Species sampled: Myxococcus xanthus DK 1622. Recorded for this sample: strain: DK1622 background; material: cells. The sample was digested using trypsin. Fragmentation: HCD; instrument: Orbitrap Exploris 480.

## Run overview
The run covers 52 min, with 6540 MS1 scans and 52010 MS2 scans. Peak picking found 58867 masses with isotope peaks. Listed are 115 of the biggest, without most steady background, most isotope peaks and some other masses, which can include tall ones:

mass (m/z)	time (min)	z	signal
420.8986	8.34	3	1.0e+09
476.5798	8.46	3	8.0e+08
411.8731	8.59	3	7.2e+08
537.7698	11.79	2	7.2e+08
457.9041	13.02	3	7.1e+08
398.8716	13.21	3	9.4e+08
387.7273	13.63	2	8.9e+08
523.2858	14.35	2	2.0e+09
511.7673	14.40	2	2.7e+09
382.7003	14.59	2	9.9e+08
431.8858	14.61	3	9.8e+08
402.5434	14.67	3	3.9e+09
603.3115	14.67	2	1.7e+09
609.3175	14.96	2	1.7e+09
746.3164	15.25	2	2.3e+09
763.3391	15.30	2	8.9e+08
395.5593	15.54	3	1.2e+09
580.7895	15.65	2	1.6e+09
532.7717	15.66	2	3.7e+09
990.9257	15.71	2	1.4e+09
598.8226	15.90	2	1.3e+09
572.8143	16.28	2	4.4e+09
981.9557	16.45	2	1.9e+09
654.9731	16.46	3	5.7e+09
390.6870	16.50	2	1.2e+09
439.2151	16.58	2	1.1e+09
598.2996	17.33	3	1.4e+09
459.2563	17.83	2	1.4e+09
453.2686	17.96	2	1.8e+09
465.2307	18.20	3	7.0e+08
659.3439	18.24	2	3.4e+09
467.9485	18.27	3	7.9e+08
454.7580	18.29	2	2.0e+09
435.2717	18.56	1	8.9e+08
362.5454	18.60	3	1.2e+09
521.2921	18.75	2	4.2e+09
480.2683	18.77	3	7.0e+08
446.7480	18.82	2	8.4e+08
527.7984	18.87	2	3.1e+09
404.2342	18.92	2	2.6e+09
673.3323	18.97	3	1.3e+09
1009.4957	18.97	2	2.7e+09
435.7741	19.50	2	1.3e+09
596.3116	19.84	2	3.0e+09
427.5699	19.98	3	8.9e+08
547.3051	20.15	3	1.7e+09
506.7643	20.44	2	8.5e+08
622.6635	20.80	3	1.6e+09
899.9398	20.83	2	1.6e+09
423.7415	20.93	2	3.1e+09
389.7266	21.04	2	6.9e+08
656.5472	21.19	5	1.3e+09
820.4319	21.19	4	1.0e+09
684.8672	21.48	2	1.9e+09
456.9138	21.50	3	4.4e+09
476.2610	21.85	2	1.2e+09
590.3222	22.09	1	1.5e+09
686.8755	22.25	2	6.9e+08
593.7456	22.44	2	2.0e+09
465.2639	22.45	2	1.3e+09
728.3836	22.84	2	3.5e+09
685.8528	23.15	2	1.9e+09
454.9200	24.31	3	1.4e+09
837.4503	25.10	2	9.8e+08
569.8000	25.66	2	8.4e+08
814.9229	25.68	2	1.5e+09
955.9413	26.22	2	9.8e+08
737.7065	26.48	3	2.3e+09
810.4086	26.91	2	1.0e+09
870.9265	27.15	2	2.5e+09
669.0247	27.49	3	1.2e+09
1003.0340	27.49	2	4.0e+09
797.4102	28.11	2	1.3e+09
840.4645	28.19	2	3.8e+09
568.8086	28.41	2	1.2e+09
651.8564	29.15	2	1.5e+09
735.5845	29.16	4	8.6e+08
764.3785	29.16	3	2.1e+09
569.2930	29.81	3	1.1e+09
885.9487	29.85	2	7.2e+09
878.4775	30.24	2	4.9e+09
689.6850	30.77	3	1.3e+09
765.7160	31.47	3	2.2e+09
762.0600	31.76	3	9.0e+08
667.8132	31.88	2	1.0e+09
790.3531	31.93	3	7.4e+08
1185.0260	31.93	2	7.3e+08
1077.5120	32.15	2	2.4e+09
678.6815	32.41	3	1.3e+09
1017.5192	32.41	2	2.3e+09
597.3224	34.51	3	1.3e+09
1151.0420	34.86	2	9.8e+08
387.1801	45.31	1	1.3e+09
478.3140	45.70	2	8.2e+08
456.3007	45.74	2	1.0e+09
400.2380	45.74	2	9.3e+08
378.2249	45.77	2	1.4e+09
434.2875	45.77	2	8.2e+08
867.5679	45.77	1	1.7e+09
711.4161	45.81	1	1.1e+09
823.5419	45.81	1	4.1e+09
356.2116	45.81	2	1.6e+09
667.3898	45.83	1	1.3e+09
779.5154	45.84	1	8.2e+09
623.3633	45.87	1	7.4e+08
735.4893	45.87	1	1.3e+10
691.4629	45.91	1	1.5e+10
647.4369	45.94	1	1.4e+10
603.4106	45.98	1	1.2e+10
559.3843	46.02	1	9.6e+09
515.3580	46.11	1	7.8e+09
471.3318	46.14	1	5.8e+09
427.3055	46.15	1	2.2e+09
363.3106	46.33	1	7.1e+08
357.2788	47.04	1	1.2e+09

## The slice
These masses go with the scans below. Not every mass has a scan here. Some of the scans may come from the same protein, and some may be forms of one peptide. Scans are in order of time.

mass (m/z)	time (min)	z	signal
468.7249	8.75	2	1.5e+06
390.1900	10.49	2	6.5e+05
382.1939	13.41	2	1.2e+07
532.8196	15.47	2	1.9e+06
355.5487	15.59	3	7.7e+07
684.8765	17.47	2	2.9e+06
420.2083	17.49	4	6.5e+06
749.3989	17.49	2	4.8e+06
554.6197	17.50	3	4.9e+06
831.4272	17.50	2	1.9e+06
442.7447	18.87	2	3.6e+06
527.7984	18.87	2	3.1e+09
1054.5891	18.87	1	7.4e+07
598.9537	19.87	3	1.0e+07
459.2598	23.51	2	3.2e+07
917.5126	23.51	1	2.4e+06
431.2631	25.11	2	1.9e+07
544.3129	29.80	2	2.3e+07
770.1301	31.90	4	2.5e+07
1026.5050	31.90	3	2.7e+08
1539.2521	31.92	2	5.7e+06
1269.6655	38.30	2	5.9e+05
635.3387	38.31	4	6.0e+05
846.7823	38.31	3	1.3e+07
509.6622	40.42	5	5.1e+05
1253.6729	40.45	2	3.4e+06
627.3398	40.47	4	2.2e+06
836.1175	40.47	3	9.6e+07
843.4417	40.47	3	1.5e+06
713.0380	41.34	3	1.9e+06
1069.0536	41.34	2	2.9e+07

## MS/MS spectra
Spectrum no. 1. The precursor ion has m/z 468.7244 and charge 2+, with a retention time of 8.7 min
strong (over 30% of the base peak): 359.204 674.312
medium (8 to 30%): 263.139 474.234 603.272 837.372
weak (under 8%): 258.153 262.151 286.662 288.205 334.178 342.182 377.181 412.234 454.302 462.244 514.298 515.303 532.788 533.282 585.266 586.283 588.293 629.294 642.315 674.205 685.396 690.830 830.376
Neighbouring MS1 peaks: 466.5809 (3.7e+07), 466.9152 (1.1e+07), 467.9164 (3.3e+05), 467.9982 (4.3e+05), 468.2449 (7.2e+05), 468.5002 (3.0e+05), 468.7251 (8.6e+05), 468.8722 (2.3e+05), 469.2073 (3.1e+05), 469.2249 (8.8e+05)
Putative peptide: VYAEDPSR [0.99]
Protein: Propionyl-CoA carboxylase, alpha subunit (pccA, Q1DDA2)
Interpreted peaks:
y6+: 674.312
y3+: 359.204
y7+: 837.372
b2+: 263.139
y5+: 603.272
y4+: 474.234
y2+: 262.151
y3-NH3+: 342.182
y5-H2O+: 585.266
b3+: 334.178

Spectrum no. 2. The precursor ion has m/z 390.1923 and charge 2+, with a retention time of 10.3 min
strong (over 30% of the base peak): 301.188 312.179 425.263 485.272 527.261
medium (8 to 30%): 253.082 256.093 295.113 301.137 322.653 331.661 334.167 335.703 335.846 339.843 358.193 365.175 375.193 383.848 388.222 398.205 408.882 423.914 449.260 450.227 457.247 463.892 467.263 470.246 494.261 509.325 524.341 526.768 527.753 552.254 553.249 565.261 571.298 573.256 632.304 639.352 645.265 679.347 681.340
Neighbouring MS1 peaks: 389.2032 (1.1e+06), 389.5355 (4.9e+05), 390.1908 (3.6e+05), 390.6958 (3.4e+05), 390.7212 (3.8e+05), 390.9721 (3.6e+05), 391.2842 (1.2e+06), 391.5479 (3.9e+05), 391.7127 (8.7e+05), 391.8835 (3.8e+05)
Putative peptide: FM(ox)PSPGK [0.98]
Protein: Propionyl-CoA carboxylase, alpha subunit (pccA, Q1DDA2)
Interpreted peaks:
y3+: 301.188
y5+: 485.272
b2+: 295.113
y6+: 632.304
y5-H2O+: 467.263
parent-CH4SO++: 358.193
y4+: 388.222

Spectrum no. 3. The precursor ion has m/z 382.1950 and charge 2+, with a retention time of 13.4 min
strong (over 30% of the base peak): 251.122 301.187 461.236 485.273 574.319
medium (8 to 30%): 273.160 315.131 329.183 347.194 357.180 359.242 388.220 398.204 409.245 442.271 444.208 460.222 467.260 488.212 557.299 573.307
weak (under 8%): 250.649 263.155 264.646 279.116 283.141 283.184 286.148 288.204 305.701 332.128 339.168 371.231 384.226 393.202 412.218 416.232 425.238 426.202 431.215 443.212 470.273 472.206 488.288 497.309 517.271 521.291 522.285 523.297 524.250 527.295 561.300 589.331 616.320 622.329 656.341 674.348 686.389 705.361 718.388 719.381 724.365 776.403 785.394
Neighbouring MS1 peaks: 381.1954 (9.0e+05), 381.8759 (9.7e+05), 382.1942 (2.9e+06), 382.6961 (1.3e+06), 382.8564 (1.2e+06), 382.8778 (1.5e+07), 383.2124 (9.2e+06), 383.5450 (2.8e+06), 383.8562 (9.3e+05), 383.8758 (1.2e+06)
Relative to scan 2, the neutral mass is about 15.99 Da lighter. The peaks in common include that scan's y3+, y4+ and y5+. Shifted by that mass: that scan's b2+ to 279.116, y6+ to 616.320.
Putative peptide: FMPSPGK [0.95]
Protein: Propionyl-CoA carboxylase, alpha subunit (pccA, Q1DDA2)
Interpreted peaks:
y3+: 301.187
a2+: 251.122
y5+: 485.273
y4+: 388.220
y5-H2O+: 467.260
b2+: 279.116
y6+: 616.320
int(PSPG): 339.168

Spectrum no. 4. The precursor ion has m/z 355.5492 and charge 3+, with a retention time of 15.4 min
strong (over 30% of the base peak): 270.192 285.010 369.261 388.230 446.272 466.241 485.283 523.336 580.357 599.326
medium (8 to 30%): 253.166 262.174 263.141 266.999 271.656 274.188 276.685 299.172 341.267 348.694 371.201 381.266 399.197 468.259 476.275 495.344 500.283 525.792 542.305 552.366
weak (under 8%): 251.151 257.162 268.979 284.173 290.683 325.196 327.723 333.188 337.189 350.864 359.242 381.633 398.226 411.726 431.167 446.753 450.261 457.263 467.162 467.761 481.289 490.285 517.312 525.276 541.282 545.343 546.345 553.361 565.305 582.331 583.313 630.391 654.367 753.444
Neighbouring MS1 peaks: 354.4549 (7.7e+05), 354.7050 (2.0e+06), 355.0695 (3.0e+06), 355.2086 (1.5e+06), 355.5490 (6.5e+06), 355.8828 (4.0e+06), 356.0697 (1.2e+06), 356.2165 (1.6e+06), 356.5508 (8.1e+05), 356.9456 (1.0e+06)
Putative peptide: LRVPGGPNVR [0.99]
Protein: Propionyl-CoA carboxylase, alpha subunit (pccA, Q1DDA2)
Interpreted peaks:
b6+: 580.357
y3+: 388.230
y4+: 485.283
b3+: 369.261
y6+: 599.326
b2+: 270.192
b5+: 523.336
b2-NH3+: 253.166
a6+: 552.366
y5+: 542.305
y2+: 274.188
y5++: 271.656
a3+: 341.267
y9++: 476.275
y3-NH3+: 371.201
y7++: 348.694
y4-NH3+: 468.259
y5-NH3++: 263.141
a5+: 495.344
b5++: 262.174
b6++: 290.683
y5-NH3+: 525.276
y2-NH3+: 257.162
y8++: 398.226
y9-NH3++: 467.761

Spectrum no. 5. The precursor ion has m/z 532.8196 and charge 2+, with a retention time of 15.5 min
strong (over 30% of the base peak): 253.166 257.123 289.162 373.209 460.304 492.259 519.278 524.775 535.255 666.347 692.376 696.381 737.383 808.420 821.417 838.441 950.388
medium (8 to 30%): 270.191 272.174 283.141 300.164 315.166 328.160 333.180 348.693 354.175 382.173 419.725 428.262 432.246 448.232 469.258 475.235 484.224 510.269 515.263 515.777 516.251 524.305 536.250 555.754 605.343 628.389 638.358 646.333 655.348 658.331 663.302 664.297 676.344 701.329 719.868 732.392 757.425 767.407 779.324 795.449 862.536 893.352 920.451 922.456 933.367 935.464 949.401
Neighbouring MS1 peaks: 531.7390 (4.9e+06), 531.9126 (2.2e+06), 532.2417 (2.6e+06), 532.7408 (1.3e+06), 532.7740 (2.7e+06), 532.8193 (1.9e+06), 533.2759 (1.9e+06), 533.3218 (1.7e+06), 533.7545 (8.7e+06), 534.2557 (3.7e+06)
Putative peptide: LRVPGGPNVR [0.55]; or none of these [0.45]
Protein: Propionyl-CoA carboxylase, alpha subunit (pccA, Q1DDA2), if the peptide is right
Interpreted peaks:
y7+: 696.381
b2-NH3+: 253.166
y8+: 795.449
b2+: 270.191
y7++: 348.693
y6++: 300.164
parent-NH3++: 524.305

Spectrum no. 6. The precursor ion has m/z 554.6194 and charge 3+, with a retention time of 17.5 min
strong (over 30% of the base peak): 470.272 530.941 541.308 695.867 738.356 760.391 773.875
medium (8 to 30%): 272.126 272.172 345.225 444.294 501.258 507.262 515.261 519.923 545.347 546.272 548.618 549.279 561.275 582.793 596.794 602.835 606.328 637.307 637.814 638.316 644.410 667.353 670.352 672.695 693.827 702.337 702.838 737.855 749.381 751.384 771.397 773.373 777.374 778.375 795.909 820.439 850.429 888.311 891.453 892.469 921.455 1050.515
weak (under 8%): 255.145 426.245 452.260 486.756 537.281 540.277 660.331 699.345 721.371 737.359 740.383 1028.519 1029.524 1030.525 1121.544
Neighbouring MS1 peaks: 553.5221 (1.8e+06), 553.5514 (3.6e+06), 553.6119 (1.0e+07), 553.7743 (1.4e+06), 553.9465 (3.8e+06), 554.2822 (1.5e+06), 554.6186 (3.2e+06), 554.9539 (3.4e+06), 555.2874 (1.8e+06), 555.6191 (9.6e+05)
Putative peptide: AAEGEKLGLTEAPTPR, carrying a sodium ion in place of a proton (+21.982 Da) at an undetermined site [0.90]
Protein: Propionyl-CoA carboxylase, alpha subunit (pccA, Q1DDA2)
Interpreted peaks:
y14++: 760.391
y4+: 470.272
y13++: 695.867
y15+++: 530.941
y5+: 541.308
parent-H2O+++: 548.618
b8+: 778.375
y6+: 670.352
b9+: 891.453
y15++: 795.909
y14+++: 507.262
y7+: 771.397
b12++: 596.794
y2+: 272.172
b11++: 561.275
y14-H2O++: 751.384
y12++: 667.353
b3+: 272.126
y4-H2O+: 452.260
y2-NH3+: 255.145
b11+: 1121.544

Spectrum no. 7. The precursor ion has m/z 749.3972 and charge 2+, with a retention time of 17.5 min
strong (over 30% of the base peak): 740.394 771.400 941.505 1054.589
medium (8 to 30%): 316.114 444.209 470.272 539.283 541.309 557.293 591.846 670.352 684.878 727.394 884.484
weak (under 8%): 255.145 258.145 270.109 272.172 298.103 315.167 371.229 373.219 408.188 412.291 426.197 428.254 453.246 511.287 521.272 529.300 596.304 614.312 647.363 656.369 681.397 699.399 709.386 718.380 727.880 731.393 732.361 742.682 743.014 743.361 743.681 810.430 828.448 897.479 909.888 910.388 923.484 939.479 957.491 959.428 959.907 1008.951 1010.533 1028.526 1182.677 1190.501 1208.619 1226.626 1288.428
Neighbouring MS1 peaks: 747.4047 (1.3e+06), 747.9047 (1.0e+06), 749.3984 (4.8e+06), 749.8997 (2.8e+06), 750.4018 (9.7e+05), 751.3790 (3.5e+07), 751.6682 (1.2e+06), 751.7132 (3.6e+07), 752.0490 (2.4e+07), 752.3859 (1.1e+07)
Against scan 6, the neutral mass is about 164.06 Da lighter. The two peak together, so the shorter may have broken off the longer in the ion source. Recurring here: that scan's y2+, y4+, y5+, y6+ and y7+. Shifted by that mass: that scan's b8+ to 614.312 (b6+ here), b9+ to 727.394 (b7+ here), b11+ to 957.491 (b9+ here).
Putative peptide: EGEKLGLTEAPTPR [0.99]
Protein: Propionyl-CoA carboxylase, alpha subunit (pccA, Q1DDA2)
Interpreted peaks:
parent-H2O++: 740.394
y9+: 941.505
y10+: 1054.589
y7+: 771.400
b5+: 557.293
b5-H2O+: 539.283
y11++: 591.846
y5+: 541.309
y4+: 470.272
y8+: 884.484
b7+: 727.394
b4+: 444.209
y13++: 684.878
y6+: 670.352
b3+: 316.114
b4-H2O+: 426.197
a5+: 529.300
b6+: 614.312
y2+: 272.172
b7-H2O+: 709.386
y12++: 656.369
y2-NH3+: 255.145
b3-H2O+: 298.103
b10+: 1028.526
b9+: 957.491
y11+: 1182.677
b6-H2O+: 596.304
int(EK): 258.145
b8+: 828.448
b9-H2O+: 939.479
b12+: 1226.626
a7+: 699.399
int(KLGL): 412.291
b8-H2O+: 810.430
int(GEKL): 428.254
y3+: 373.219
b12-H2O+: 1208.619
y4-NH3+: 453.246
y12-H2O++: 647.363
int(GEK): 315.167
int(EKL): 371.229

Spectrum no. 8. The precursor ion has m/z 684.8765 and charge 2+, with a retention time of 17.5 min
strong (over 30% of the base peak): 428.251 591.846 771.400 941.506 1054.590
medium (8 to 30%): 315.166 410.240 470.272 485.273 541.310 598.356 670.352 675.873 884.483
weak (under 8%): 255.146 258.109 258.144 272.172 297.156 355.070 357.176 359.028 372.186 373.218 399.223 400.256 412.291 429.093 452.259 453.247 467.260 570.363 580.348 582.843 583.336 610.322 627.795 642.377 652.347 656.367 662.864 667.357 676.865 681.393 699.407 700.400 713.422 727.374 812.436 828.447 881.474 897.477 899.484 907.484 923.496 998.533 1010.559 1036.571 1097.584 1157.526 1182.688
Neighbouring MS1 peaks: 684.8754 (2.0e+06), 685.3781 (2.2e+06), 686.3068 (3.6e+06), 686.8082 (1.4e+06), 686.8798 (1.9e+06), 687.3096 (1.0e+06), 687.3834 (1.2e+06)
Compared with scan 7, the neutral mass is about 129.04 Da lighter. The two peak together, so the shorter may have broken off the longer in the ion source. Shared peaks include scan 7's y6+, y7+, y8+, y9+, y10+, y11+, y11++ and y12++. Shifted by that mass: that scan's b4+ to 315.166 (b3+ here), b5+ to 428.251 (b4+ here), b6+ to 485.273 (b5+ here), b7+ to 598.356 (b6+ here), b8+ to 699.407 (b7+ here).
Putative peptide: GEKLGLTEAPTPR [0.99]
Protein: Propionyl-CoA carboxylase, alpha subunit (pccA, Q1DDA2)
Interpreted peaks:
y9+: 941.506
y10+: 1054.590
y7+: 771.400
b4+: 428.251
y11++: 591.846
y5+: 541.310
b4-H2O+: 410.240
y6+: 670.352
y8+: 884.483
y4+: 470.272
b6+: 598.356
b3+: 315.166
b5+: 485.273
parent-H2O++: 675.873
b3-H2O+: 297.156
a4+: 400.256
y2+: 272.172
b9+: 899.484
b7+: 699.407
b8+: 828.447
a6+: 570.363
int(KLGL): 412.291
y9-H2O+: 923.496
y11+: 1182.688
y2-NH3+: 255.146
b6-H2O+: 580.348
y12++: 656.367
y11-NH3++: 583.336
y11-H2O++: 582.843
y4-NH3+: 453.247
b9-H2O+: 881.474
b5-H2O+: 467.260
b11+: 1097.584
int(EK): 258.144
y10-H2O+: 1036.571
b7-H2O+: 681.393
y6-H2O+: 652.347
y3+: 373.218
y4-H2O+: 452.259

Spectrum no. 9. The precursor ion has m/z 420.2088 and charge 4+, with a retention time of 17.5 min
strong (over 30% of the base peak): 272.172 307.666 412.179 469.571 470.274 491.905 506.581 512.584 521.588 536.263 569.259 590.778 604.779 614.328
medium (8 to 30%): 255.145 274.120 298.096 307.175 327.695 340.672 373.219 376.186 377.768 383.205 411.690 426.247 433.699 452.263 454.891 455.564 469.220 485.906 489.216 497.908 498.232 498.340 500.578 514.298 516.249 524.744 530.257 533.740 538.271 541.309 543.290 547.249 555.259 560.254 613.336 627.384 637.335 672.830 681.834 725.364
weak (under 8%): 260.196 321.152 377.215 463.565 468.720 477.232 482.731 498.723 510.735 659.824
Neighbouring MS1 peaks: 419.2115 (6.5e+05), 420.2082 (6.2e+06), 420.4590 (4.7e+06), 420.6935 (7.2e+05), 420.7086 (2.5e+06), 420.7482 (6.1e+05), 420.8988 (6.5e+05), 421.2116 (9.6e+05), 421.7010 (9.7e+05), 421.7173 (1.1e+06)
Putative peptide: AAEGEKLGLTEAPTPR with a calcium ion in place of two protons (+37.947 Da) (unlocalised) [0.40]; or none of these [0.60]
Protein: Propionyl-CoA carboxylase, alpha subunit (pccA, Q1DDA2), if the peptide is right
Interpreted peaks:
y15+++: 536.263
b11++: 569.259
y4+: 470.274
y2+: 272.172
y14+++: 512.584
y13+++: 469.571
b12++: 604.779
y4-H2O+: 452.263
y3+: 373.219
y2-NH3+: 255.145
y5+: 541.309
b11-H2O++: 560.254

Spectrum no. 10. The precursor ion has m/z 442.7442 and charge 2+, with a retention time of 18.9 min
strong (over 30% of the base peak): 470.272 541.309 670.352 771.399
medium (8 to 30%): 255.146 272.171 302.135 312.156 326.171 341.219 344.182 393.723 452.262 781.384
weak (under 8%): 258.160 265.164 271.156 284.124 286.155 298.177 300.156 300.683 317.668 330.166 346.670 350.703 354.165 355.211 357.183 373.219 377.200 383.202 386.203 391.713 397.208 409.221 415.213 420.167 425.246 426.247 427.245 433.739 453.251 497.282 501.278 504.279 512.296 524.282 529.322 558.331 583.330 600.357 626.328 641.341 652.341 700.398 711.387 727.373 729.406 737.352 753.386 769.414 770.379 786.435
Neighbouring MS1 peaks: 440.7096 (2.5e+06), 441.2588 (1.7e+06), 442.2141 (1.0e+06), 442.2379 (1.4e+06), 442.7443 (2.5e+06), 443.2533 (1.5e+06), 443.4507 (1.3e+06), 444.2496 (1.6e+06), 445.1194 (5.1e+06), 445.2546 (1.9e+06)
Against scan 8, the neutral mass is about 484.26 Da lighter. The peaks in common include that scan's y2+, y3+, y4+, y5+, y6+ and y7+. Shifted by that mass: that scan's b8+ to 344.182 (b3+ here).
Putative peptide: LTEAPTPR [0.99]
Protein: Propionyl-CoA carboxylase, alpha subunit (pccA, Q1DDA2)
Interpreted peaks:
y6+: 670.352
y4+: 470.272
y5+: 541.309
y7+: 771.399
b3-H2O+: 326.171
y2+: 272.171
int(TEA): 302.135
y2-NH3+: 255.146
y4-H2O+: 452.262
b3+: 344.182
y6-H2O+: 652.341
parent-H2O++: 433.739
y7-H2O+: 753.386
y3+: 373.219
b4-H2O+: 397.208
y5++: 271.156
y7-H2O++: 377.200
int(TEA-H2O): 284.124
y5-NH3+: 524.282
y7++: 386.203
y3-H2O+: 355.211

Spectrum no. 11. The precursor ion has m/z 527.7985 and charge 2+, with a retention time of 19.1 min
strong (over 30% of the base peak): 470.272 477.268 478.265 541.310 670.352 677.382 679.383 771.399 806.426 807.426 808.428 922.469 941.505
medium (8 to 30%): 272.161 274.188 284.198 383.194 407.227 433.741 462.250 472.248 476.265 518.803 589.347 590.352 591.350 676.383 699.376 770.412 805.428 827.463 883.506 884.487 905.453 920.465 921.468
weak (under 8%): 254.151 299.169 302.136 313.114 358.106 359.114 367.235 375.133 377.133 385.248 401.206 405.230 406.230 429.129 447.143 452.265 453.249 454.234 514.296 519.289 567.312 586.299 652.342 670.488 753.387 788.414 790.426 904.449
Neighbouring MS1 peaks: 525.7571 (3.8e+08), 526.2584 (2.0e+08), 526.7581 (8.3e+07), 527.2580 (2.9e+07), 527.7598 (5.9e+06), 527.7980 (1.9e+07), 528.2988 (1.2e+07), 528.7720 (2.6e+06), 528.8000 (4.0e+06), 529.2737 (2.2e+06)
Relative to scan 10, the neutral mass is about 170.11 Da heavier. The two peak together, so the shorter may have broken off the longer in the ion source. The peaks in common include that scan's y4+, y5+, y6+ and y7+.
Putative peptide: LGLTEAPTPR [0.99]
Protein: Propionyl-CoA carboxylase, alpha subunit (pccA, Q1DDA2)
Interpreted peaks:
y7+: 771.399
y4+: 470.272
y5+: 541.310
y6+: 670.352
y9+: 941.505
y9-H2O++: 462.250
int(GLT): 272.161
b3+: 284.198
y8+: 884.487
y8-H2O++: 433.741
int(GLT-H2O): 254.151
b4+: 385.248
parent-NH3++: 519.289
b4-H2O+: 367.235
int(GLTE): 401.206
b6-H2O+: 567.312
y4-H2O+: 452.265
int(TEA): 302.136
y7-H2O+: 753.387
y4-NH3+: 453.249
y6-H2O+: 652.342

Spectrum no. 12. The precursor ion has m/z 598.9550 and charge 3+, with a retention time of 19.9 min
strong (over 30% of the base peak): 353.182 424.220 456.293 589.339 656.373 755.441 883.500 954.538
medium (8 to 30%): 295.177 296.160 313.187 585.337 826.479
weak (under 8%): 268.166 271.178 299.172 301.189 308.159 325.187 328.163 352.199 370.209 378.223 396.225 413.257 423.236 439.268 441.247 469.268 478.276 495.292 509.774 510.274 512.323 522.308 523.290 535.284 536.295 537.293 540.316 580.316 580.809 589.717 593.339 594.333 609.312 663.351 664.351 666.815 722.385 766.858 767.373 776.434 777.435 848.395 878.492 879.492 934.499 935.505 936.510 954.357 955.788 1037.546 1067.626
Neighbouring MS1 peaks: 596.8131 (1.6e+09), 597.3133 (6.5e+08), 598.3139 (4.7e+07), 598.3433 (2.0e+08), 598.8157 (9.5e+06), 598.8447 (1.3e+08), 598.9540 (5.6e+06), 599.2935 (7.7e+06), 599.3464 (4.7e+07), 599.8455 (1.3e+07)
Putative peptide: VYAEDPSRNFMPSPGK [0.90]
Protein: Propionyl-CoA carboxylase, alpha subunit (pccA, Q1DDA2)
Interpreted peaks:
y14++: 766.858
y4-H2O+: 370.209
y11++: 609.312
y15++: 848.395
y3+: 301.189
y12++: 666.815
Probable second peptide in the scan: QIAGAVAEPALR (2+), giving b3+ 313.187, b5+ 441.247, y4+ 456.293, b6+ 540.316, y5+ 585.337, y6+ 656.373, y7+ 755.441, y8+ 826.479, y9+ 883.500, y10+ 954.538, y11+ 1067.626

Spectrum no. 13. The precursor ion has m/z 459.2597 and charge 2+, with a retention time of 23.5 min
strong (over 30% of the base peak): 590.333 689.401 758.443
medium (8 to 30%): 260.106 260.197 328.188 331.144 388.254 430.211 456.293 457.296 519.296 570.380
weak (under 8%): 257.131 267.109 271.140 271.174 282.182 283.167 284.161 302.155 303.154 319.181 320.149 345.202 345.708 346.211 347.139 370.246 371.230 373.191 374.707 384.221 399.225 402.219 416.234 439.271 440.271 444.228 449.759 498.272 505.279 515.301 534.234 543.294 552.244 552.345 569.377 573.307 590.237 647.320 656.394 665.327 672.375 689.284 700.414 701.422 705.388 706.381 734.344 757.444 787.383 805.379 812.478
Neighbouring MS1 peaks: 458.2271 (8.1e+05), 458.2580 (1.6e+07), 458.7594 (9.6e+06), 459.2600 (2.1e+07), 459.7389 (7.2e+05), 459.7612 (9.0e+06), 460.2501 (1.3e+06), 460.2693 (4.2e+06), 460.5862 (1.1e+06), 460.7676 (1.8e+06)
Putative peptide: DLVAMQIK [0.99]
Protein: Propionyl-CoA carboxylase, alpha subunit (pccA, Q1DDA2)
Interpreted peaks:
y5+: 590.333
y6+: 689.401
y4+: 519.296
int(AMQ): 331.144
y2+: 260.197
int(MQ): 260.106
int(VAMQ): 430.211
b3+: 328.188
y3+: 388.254
y3-NH3+: 371.230
int(AMQI): 444.228
y3-H2O+: 370.246
y6++: 345.202
int(VAM): 302.155
b4+: 399.225
y5-NH3+: 573.307
int(MQI): 373.191
y6-NH3+: 672.375

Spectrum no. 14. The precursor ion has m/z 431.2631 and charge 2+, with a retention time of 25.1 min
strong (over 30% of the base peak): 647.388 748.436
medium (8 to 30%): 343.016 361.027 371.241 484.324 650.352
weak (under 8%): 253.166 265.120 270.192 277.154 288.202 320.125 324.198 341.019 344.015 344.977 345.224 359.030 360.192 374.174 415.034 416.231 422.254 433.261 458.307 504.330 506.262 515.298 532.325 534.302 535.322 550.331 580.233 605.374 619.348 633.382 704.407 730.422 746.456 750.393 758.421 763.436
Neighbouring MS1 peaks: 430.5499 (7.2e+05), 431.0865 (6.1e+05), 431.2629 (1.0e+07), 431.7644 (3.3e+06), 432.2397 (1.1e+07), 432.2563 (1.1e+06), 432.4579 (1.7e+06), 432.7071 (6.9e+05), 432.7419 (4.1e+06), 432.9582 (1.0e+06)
Putative peptide: ITYLRVP [0.99]
Protein: Propionyl-CoA carboxylase, alpha subunit (pccA, Q1DDA2)
Interpreted peaks:
b5+: 647.388
y6+: 748.436
y4+: 484.324
y3+: 371.241
b5++: 324.198
y6-H2O+: 730.422
int(TYLR): 534.302
int(YLRV): 532.325
int(TY): 265.120
b6+: 746.456
parent-H2O++: 422.254
int(YL): 277.154
b3-H2O+: 360.192
int(LR): 270.192

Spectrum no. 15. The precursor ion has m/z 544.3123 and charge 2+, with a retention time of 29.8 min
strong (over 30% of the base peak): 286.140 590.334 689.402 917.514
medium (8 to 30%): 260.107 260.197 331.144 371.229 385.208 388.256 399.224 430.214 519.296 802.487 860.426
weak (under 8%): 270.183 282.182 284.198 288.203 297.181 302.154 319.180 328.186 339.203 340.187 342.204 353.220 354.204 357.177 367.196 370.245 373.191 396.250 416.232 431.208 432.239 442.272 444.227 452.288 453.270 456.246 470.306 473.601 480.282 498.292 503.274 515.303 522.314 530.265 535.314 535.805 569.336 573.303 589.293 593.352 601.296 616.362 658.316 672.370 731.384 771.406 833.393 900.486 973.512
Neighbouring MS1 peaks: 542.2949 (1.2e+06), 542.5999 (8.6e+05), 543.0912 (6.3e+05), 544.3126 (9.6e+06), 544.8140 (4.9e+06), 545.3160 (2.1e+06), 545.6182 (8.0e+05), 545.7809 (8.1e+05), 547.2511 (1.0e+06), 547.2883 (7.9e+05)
Against scan 13, the neutral mass is about 170.11 Da heavier. Shared peaks include that scan's y2+, y3+, y4+, y5+ and y6+. Moved by the same mass: that scan's b3+ to 498.292 (b5+ here).
Putative peptide: GLDLVAMQIK [0.99]
Protein: Propionyl-CoA carboxylase, alpha subunit (pccA, Q1DDA2)
Interpreted peaks:
b3+: 286.140
y5+: 590.334
y6+: 689.402
y8+: 917.514
y7+: 802.487
y3-NH3+: 371.229
b4+: 399.224
y4+: 519.296
int(AMQ): 331.144
y2+: 260.197
y3+: 388.256
int(MQ): 260.107
int(VAMQ): 430.214
y3-H2O+: 370.245
int(AMQI): 444.227
b5+: 498.292
int(DLV): 328.186
parent-NH3++: 535.805
y8-NH3+: 900.486
y6-NH3+: 672.370
int(VAM): 302.154
y5-NH3+: 573.303
int(MQI): 373.191
int(LDL): 342.204
int(LVA): 284.198
b5-H2O+: 480.282

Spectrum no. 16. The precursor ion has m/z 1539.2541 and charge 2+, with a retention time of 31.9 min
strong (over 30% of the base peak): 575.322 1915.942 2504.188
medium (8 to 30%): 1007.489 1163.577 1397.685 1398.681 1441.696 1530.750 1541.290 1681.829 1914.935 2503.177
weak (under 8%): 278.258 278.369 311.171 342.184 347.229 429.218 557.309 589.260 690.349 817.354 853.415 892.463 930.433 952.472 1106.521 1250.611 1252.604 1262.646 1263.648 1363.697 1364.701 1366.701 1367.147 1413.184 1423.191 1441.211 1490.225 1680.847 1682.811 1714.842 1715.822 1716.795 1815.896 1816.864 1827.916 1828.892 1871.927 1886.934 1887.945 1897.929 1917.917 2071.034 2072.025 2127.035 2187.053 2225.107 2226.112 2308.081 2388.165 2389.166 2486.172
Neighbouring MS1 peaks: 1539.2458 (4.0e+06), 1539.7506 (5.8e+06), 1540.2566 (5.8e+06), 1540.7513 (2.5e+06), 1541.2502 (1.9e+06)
Putative peptide: VPGGPNVRDDSGVFPGYTVPNVYDPMISK [0.99]
Protein: Propionyl-CoA carboxylase, alpha subunit (pccA, Q1DDA2)
Interpreted peaks:
y5+: 575.322
b19+ isotope: 1915.942
y10+: 1163.577
b14+ isotope: 1398.681
b19+: 1914.935
b14+: 1397.685
parent-NH3++: 1530.750
b24+: 2503.177
b10+: 1007.489
y6+: 690.349
y15+: 1680.847
int(PNVYD): 589.260
b13+: 1250.611
a19+ isotope: 1887.945
y7+: 853.415
b9+: 892.463
y3+: 347.229
a19+: 1886.934
int(PMI): 342.184
y12+ isotope: 1364.701
y5-H2O+: 557.309
y11+ isotope: 1263.648
y12+: 1363.697
y11+: 1262.646
y19+: 2071.034
y16+: 1827.916
b24-NH3+: 2486.172
int(PMIS): 429.218
b4+: 311.171
b23+: 2388.165
b19-NH3+: 1897.929
y8+: 952.472
b22+: 2225.107
y27++: 1441.211

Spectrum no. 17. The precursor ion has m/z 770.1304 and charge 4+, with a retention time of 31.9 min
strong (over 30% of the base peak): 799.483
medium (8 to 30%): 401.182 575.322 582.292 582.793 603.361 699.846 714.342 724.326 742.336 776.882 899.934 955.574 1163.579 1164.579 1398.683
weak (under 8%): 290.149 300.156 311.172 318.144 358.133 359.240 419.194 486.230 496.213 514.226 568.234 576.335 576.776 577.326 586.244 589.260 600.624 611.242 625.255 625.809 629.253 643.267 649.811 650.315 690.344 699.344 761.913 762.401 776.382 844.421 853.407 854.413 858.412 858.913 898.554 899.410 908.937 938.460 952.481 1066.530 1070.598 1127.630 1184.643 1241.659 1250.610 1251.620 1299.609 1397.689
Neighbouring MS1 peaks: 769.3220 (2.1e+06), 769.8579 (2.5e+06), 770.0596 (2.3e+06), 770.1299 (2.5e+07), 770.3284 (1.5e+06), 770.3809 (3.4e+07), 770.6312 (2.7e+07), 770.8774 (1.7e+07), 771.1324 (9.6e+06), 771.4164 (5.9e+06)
The same neutral mass as scan 16, at another charge and at about the same time. Shared peaks include scan 16's b4+, b13+, b14+, y5+, y6+, y7+, y8+ and y10+.
Putative peptide: VPGGPNVRDDSGVFPGYTVPNVYDPMISK [0.90]
Protein: Propionyl-CoA carboxylase, alpha subunit (pccA, Q1DDA2)
Interpreted peaks:
y10+: 1163.579
y10++ isotope: 582.793
y5+: 575.322
b14+ isotope: 1398.683
b14++ isotope: 699.846
y10++: 582.292
b14++: 699.344
b14+: 1397.689
b4+: 311.172
b16++: 776.382
b13++: 625.809
y7+: 853.407
b13+ isotope: 1251.620
b13+: 1250.610
y6+: 690.344
y8+: 952.481
y9+: 1066.530

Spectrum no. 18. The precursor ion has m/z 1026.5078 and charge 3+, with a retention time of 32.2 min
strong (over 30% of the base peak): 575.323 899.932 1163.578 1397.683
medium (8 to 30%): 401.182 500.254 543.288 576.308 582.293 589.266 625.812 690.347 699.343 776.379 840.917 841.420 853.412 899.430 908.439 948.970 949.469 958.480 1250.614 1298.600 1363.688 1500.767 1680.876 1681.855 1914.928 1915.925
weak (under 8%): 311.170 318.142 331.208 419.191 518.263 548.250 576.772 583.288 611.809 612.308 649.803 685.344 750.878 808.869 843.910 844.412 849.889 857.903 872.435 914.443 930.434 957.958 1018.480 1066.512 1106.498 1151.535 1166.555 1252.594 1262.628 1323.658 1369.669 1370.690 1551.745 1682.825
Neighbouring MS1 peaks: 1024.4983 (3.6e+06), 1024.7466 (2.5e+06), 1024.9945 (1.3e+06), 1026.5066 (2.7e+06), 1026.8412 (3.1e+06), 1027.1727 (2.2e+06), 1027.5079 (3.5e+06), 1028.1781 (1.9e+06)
The same neutral mass as scan 16, in a different charge state and at about the same time. Shared peaks include scan 16's b14+, b19+, y5+, y6+, y7+, y10+, y11+ and y12+.
Putative peptide: VPGGPNVRDDSGVFPGYTVPNVYDPMISK [0.90]
Protein: Propionyl-CoA carboxylase, alpha subunit (pccA, Q1DDA2)
Interpreted peaks:
y10+: 1163.578
b14+: 1397.683
y5+: 575.323
b18-NH3++: 899.932
b18-H2O++: 899.430
b13+: 1250.614
y10++: 582.293
b14++: 699.343
b18++: 908.439
y15++ isotope: 841.420
b19-NH3++: 949.469
b19+ isotope: 1915.925
y12+: 1363.688
y15++: 840.917
b16++: 776.379
y7+: 853.412
b13++: 625.812
b19-H2O++: 948.970
y6+: 690.347
b19+: 1914.928
int(PGYTV): 518.263
b12+: 1151.535
int(PGY): 318.142
y11+: 1262.628
b19++: 957.958
int(PGYT): 419.191
b17++: 857.903
b4+: 311.170
y16++: 914.443
y9+: 1066.512
b16+: 1551.745

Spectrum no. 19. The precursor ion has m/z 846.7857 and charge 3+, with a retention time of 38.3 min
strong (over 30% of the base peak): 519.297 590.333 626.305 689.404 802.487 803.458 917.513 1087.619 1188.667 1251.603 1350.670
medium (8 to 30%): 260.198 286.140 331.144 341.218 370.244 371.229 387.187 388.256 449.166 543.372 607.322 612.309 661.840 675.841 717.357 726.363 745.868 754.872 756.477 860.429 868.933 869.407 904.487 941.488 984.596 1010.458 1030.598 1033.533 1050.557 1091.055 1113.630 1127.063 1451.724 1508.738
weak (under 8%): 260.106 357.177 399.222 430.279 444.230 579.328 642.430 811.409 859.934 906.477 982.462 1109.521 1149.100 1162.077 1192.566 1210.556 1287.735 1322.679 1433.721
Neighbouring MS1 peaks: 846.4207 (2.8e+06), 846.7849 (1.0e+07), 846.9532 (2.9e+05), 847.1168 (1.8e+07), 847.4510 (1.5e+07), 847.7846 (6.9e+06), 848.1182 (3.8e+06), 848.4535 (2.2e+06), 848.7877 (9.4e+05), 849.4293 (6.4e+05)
Compared with scan 15, this peptide measures about 1450.73 Da heavier. Recurring here: scan 15's y2+, y3+, y4+, y5+, y6+, y7+ and y8+.
Putative peptide: LQVEHPVTEW(diox)VTGLDLVAMQIK [0.90]
Protein: Propionyl-CoA carboxylase, alpha subunit (pccA, Q1DDA2)
Interpreted peaks:
y8+: 917.513
y5+: 590.333
y10+: 1087.619
y11+: 1188.667
y6+: 689.404
b10++: 626.305
b10+: 1251.603
y7+: 802.487
b11+: 1350.670
y4+: 519.297
b12++: 726.363
y9+: 1030.598
b5+: 607.322
int(TGLD): 387.187
int(GLD): 286.140
b15++: 868.933
b9+: 1033.533
b13++: 754.872
y3+: 388.256
b12-H2O++: 717.357
y2+: 260.198
b13-H2O++: 745.868
b11++: 675.841
b13+: 1508.738
b8+: 904.487
y3-NH3+: 371.229
y3-H2O+: 370.244
int(TEW(diox)): 449.166
b12+: 1451.724
int(AMQ): 331.144
y19-NH3++: 1091.055
b3+: 341.218
int(GLDL): 399.222
y12+: 1287.735
y20++: 1149.100
b14++: 811.409
a5+: 579.328
int(MQ): 260.106
a11+: 1322.679
int(QVE): 357.177
int(AMQI): 444.230

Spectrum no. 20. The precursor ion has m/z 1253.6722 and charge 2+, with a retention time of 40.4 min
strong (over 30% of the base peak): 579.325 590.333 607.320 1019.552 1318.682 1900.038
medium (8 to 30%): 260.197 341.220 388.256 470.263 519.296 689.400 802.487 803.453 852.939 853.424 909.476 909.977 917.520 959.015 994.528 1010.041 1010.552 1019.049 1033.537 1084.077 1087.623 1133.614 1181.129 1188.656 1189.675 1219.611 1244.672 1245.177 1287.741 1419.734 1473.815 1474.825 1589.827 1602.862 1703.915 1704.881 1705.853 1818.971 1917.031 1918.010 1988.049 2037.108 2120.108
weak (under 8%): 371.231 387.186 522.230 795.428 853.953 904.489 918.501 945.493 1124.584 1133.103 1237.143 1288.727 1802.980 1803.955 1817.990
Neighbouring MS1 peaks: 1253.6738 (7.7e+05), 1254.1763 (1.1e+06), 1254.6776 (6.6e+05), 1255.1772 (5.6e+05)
Compared with scan 19, this peptide measures about 32.01 Da lighter. The peaks in common include scan 19's y4+, y5+, y6+, y7+, y8+, y10+, y11+ and y12+. Moved by the same mass, divided by the ion's charge: scan 19's b10+ to 1219.611, b11+ to 1318.682, b12+ to 1419.734, b15++ to 852.939, y20++ to 1133.103.
Putative peptide: LQVEHPVTEWVTGLDLVAMQIK [0.99]
Protein: Propionyl-CoA carboxylase, alpha subunit (pccA, Q1DDA2)
Interpreted peaks:
b5+: 607.320
y17+: 1900.038
y5+: 590.333
a5+: 579.325
y18++ isotope: 1019.552
b11+: 1318.682
b15+: 1704.881
parent-NH3++: 1245.177
b15++: 852.939
b7+: 803.453
y11+: 1188.656
y13+ isotope: 1474.825
y18++: 1019.049
b9+: 1033.537
y4+: 519.296
y7+: 802.487
y13+: 1473.815
y3+: 388.256
y12+: 1287.741
b17+: 1917.031
y15+: 1703.915
b4+: 470.263
b16++ isotope: 909.977
y18-NH3++: 1010.552
b18+: 1988.049
y20++ isotope: 1133.614
parent-H2O++: 1244.672
y10+: 1087.623
y2+: 260.197
b10+: 1219.611
b16++: 909.476
y6+: 689.400
b17++: 959.015
b18++: 994.528
b14+: 1589.827
y8+: 917.520
b3+: 341.220
b12+: 1419.734
y14+: 1602.862
y18-H2O++: 1010.041
y18+: 2037.108
y20-NH3++: 1124.584
y16+: 1802.980
b8+: 904.489
y3-NH3+: 371.231
b14++: 795.428
int(TGLD): 387.186
y20++: 1133.103

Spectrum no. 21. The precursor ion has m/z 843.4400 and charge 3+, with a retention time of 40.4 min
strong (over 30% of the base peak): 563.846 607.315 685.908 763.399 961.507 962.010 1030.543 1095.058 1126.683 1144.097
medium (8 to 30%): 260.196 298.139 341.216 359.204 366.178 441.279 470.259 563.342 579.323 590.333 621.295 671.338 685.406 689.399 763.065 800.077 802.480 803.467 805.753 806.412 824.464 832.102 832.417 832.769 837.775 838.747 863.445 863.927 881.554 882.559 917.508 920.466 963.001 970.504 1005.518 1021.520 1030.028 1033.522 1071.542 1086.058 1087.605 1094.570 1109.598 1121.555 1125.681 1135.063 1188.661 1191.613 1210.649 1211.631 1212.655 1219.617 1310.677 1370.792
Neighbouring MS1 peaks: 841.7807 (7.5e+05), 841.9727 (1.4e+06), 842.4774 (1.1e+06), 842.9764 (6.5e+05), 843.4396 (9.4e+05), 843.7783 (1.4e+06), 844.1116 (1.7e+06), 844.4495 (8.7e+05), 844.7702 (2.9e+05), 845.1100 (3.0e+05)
Compared with scan 20, the neutral mass is about 21.97 Da heavier. Recurring here: that scan's b5+, y2+, y5+, y6+, y7+, y8+, y10+ and y11+. Moved by the same mass, divided by the ion's charge: that scan's b14++ to 806.412, b15++ to 863.927, b16++ to 920.466, b18++ to 1005.518, y18++ to 1030.028.
Putative peptide: LQVEHPVTEWVTGLDLVAMQIK with a sodium ion in place of a proton (+21.982 Da) (unlocalised) [0.90]
Protein: Propionyl-CoA carboxylase, alpha subunit (pccA, Q1DDA2)
Interpreted peaks:
y17++ isotope: 962.010
y17++: 961.507
y20++: 1144.097
b5+: 607.315
y20+++ isotope: 763.399
y19++: 1094.570
y5+: 590.333
y20+++: 763.065
parent-NH3+++: 837.775
y18++: 1030.028
b15++: 863.927
y11+: 1188.661
y8+: 917.508
b20++: 1135.063
y10+: 1087.605
b14++: 806.412
y7+: 802.480
b18++: 1005.518
y2+: 260.196
b10++: 621.295
y6+: 689.399
a5+: 579.323
y19-NH3++: 1086.058
y18-NH3++: 1021.520
b3+: 341.216
b16++: 920.466
y21+++: 805.753
b21++: 1191.613
int(VEH): 366.178
y15++: 863.445
b4+: 470.259

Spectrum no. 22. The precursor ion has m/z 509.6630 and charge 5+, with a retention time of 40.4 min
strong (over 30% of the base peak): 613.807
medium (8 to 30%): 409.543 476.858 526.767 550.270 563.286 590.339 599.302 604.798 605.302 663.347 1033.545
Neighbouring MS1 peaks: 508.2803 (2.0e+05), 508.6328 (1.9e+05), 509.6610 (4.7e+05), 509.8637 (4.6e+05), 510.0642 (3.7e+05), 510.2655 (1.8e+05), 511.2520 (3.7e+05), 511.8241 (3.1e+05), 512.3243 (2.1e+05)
Putative peptide: LQVEHPVTEWVTGLDLVAMQIK, carrying a calcium ion in place of two protons (+37.947 Da) at an undetermined site [0.40]; or none of these [0.60]
Protein: Propionyl-CoA carboxylase, alpha subunit (pccA, Q1DDA2), if the peptide is right
Interpreted peaks:
y11++: 613.807
y10++: 563.286
y12++: 663.347
b9+: 1033.545
y5+: 590.339
y11-NH3++: 605.302
y11-H2O++: 604.798

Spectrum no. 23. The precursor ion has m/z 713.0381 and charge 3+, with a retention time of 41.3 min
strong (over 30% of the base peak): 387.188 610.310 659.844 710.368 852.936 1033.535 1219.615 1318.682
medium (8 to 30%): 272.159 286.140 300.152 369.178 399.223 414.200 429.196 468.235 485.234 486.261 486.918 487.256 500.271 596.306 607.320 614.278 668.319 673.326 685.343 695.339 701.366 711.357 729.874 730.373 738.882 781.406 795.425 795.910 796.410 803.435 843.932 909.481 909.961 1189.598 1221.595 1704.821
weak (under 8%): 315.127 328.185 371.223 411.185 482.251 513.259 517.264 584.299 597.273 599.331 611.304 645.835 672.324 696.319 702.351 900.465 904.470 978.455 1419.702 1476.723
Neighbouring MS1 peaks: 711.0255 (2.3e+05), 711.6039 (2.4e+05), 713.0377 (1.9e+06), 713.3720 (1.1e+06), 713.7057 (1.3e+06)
Against scan 20, the neutral mass is about 369.24 Da lighter. The peaks in common include scan 20's b5+, b7+, b9+, b10+, b11+, b14++, b15++ and b16++.
Putative peptide: LQVEHPVTEWVTGLDLVAM [0.99]
Protein: Propionyl-CoA carboxylase, alpha subunit (pccA, Q1DDA2)
Interpreted peaks:
int(TGLD): 387.188
b11+: 1318.682
b15++: 852.936
b10+: 1219.615
b9+: 1033.535
b11++: 659.844
b10++: 610.310
b12++: 710.368
b13-NH3++: 730.373
b13-H2O++: 729.874
b13++: 738.882
int(GLD): 286.140
b12-H2O++: 701.366
b5+: 607.320
int(GLDL): 399.223
b7+: 803.435
b15-H2O++: 843.932
b14++: 795.425
b16++: 909.481
int(TGL): 272.159
int(DLV): 328.185
b9++: 517.264
b16-H2O++: 900.465

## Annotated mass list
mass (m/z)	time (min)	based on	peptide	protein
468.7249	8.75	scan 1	VYAEDPSR	pccA
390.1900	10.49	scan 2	FM(ox)PSPGK	pccA
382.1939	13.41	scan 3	FMPSPGK	pccA
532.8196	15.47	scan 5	LRVPGGPNVR (uncertain)	pccA, if the peptide is right
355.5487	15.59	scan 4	LRVPGGPNVR	pccA
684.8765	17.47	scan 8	GEKLGLTEAPTPR	pccA
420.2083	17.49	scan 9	AAEGEKLGLTEAPTPR plus a calcium ion in place of two protons (+37.947 Da), site not determined (only a guess)	pccA, if the peptide is right
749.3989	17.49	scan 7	EGEKLGLTEAPTPR	pccA
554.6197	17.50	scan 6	AAEGEKLGLTEAPTPR with a sodium ion in place of a proton (+21.982 Da) (unlocalised)	pccA
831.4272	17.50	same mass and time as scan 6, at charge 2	AAEGEKLGLTEAPTPR with a sodium ion in place of a proton (+21.982 Da); the site is not settled	pccA
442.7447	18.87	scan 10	LTEAPTPR	pccA
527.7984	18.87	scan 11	LGLTEAPTPR	pccA
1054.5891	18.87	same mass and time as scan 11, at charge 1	LGLTEAPTPR	pccA
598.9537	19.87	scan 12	VYAEDPSRNFMPSPGK	pccA
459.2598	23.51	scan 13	DLVAMQIK	pccA
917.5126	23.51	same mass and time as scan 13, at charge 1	DLVAMQIK	pccA
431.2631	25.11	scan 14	ITYLRVP	pccA
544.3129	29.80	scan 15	GLDLVAMQIK	pccA
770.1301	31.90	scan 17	VPGGPNVRDDSGVFPGYTVPNVYDPMISK	pccA
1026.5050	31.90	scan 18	VPGGPNVRDDSGVFPGYTVPNVYDPMISK	pccA
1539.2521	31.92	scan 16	VPGGPNVRDDSGVFPGYTVPNVYDPMISK	pccA
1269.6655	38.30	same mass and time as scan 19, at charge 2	LQVEHPVTEW(diox)VTGLDLVAMQIK	pccA
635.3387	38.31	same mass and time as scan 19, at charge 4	LQVEHPVTEW(diox)VTGLDLVAMQIK	pccA
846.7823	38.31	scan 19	LQVEHPVTEW(diox)VTGLDLVAMQIK	pccA
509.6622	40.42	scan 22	LQVEHPVTEWVTGLDLVAMQIK + a calcium ion in place of two protons (+37.947 Da) (site open) (only a guess)	pccA, if the peptide is right
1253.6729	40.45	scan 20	LQVEHPVTEWVTGLDLVAMQIK	pccA
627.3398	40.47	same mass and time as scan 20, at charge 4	LQVEHPVTEWVTGLDLVAMQIK	pccA
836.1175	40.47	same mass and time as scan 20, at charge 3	LQVEHPVTEWVTGLDLVAMQIK	pccA
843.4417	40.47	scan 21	LQVEHPVTEWVTGLDLVAMQIK plus a sodium ion in place of a proton (+21.982 Da), site not determined	pccA
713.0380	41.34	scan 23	LQVEHPVTEWVTGLDLVAM	pccA
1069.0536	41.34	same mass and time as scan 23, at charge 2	LQVEHPVTEWVTGLDLVAM	pccA

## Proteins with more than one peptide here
- Scans 1, 2, 3, 4, 6, 7, 8, 10, 11, 12, 13, 14, 15, 16, 17, 18, 19, 20, 21 and 23: 15 peptides of Propionyl-CoA carboxylase, alpha subunit (pccA, Q1DDA2). These scans cover residues 295-332 and 340-389 of its 505 residues. Scans 5, 9 and 22 may belong here too.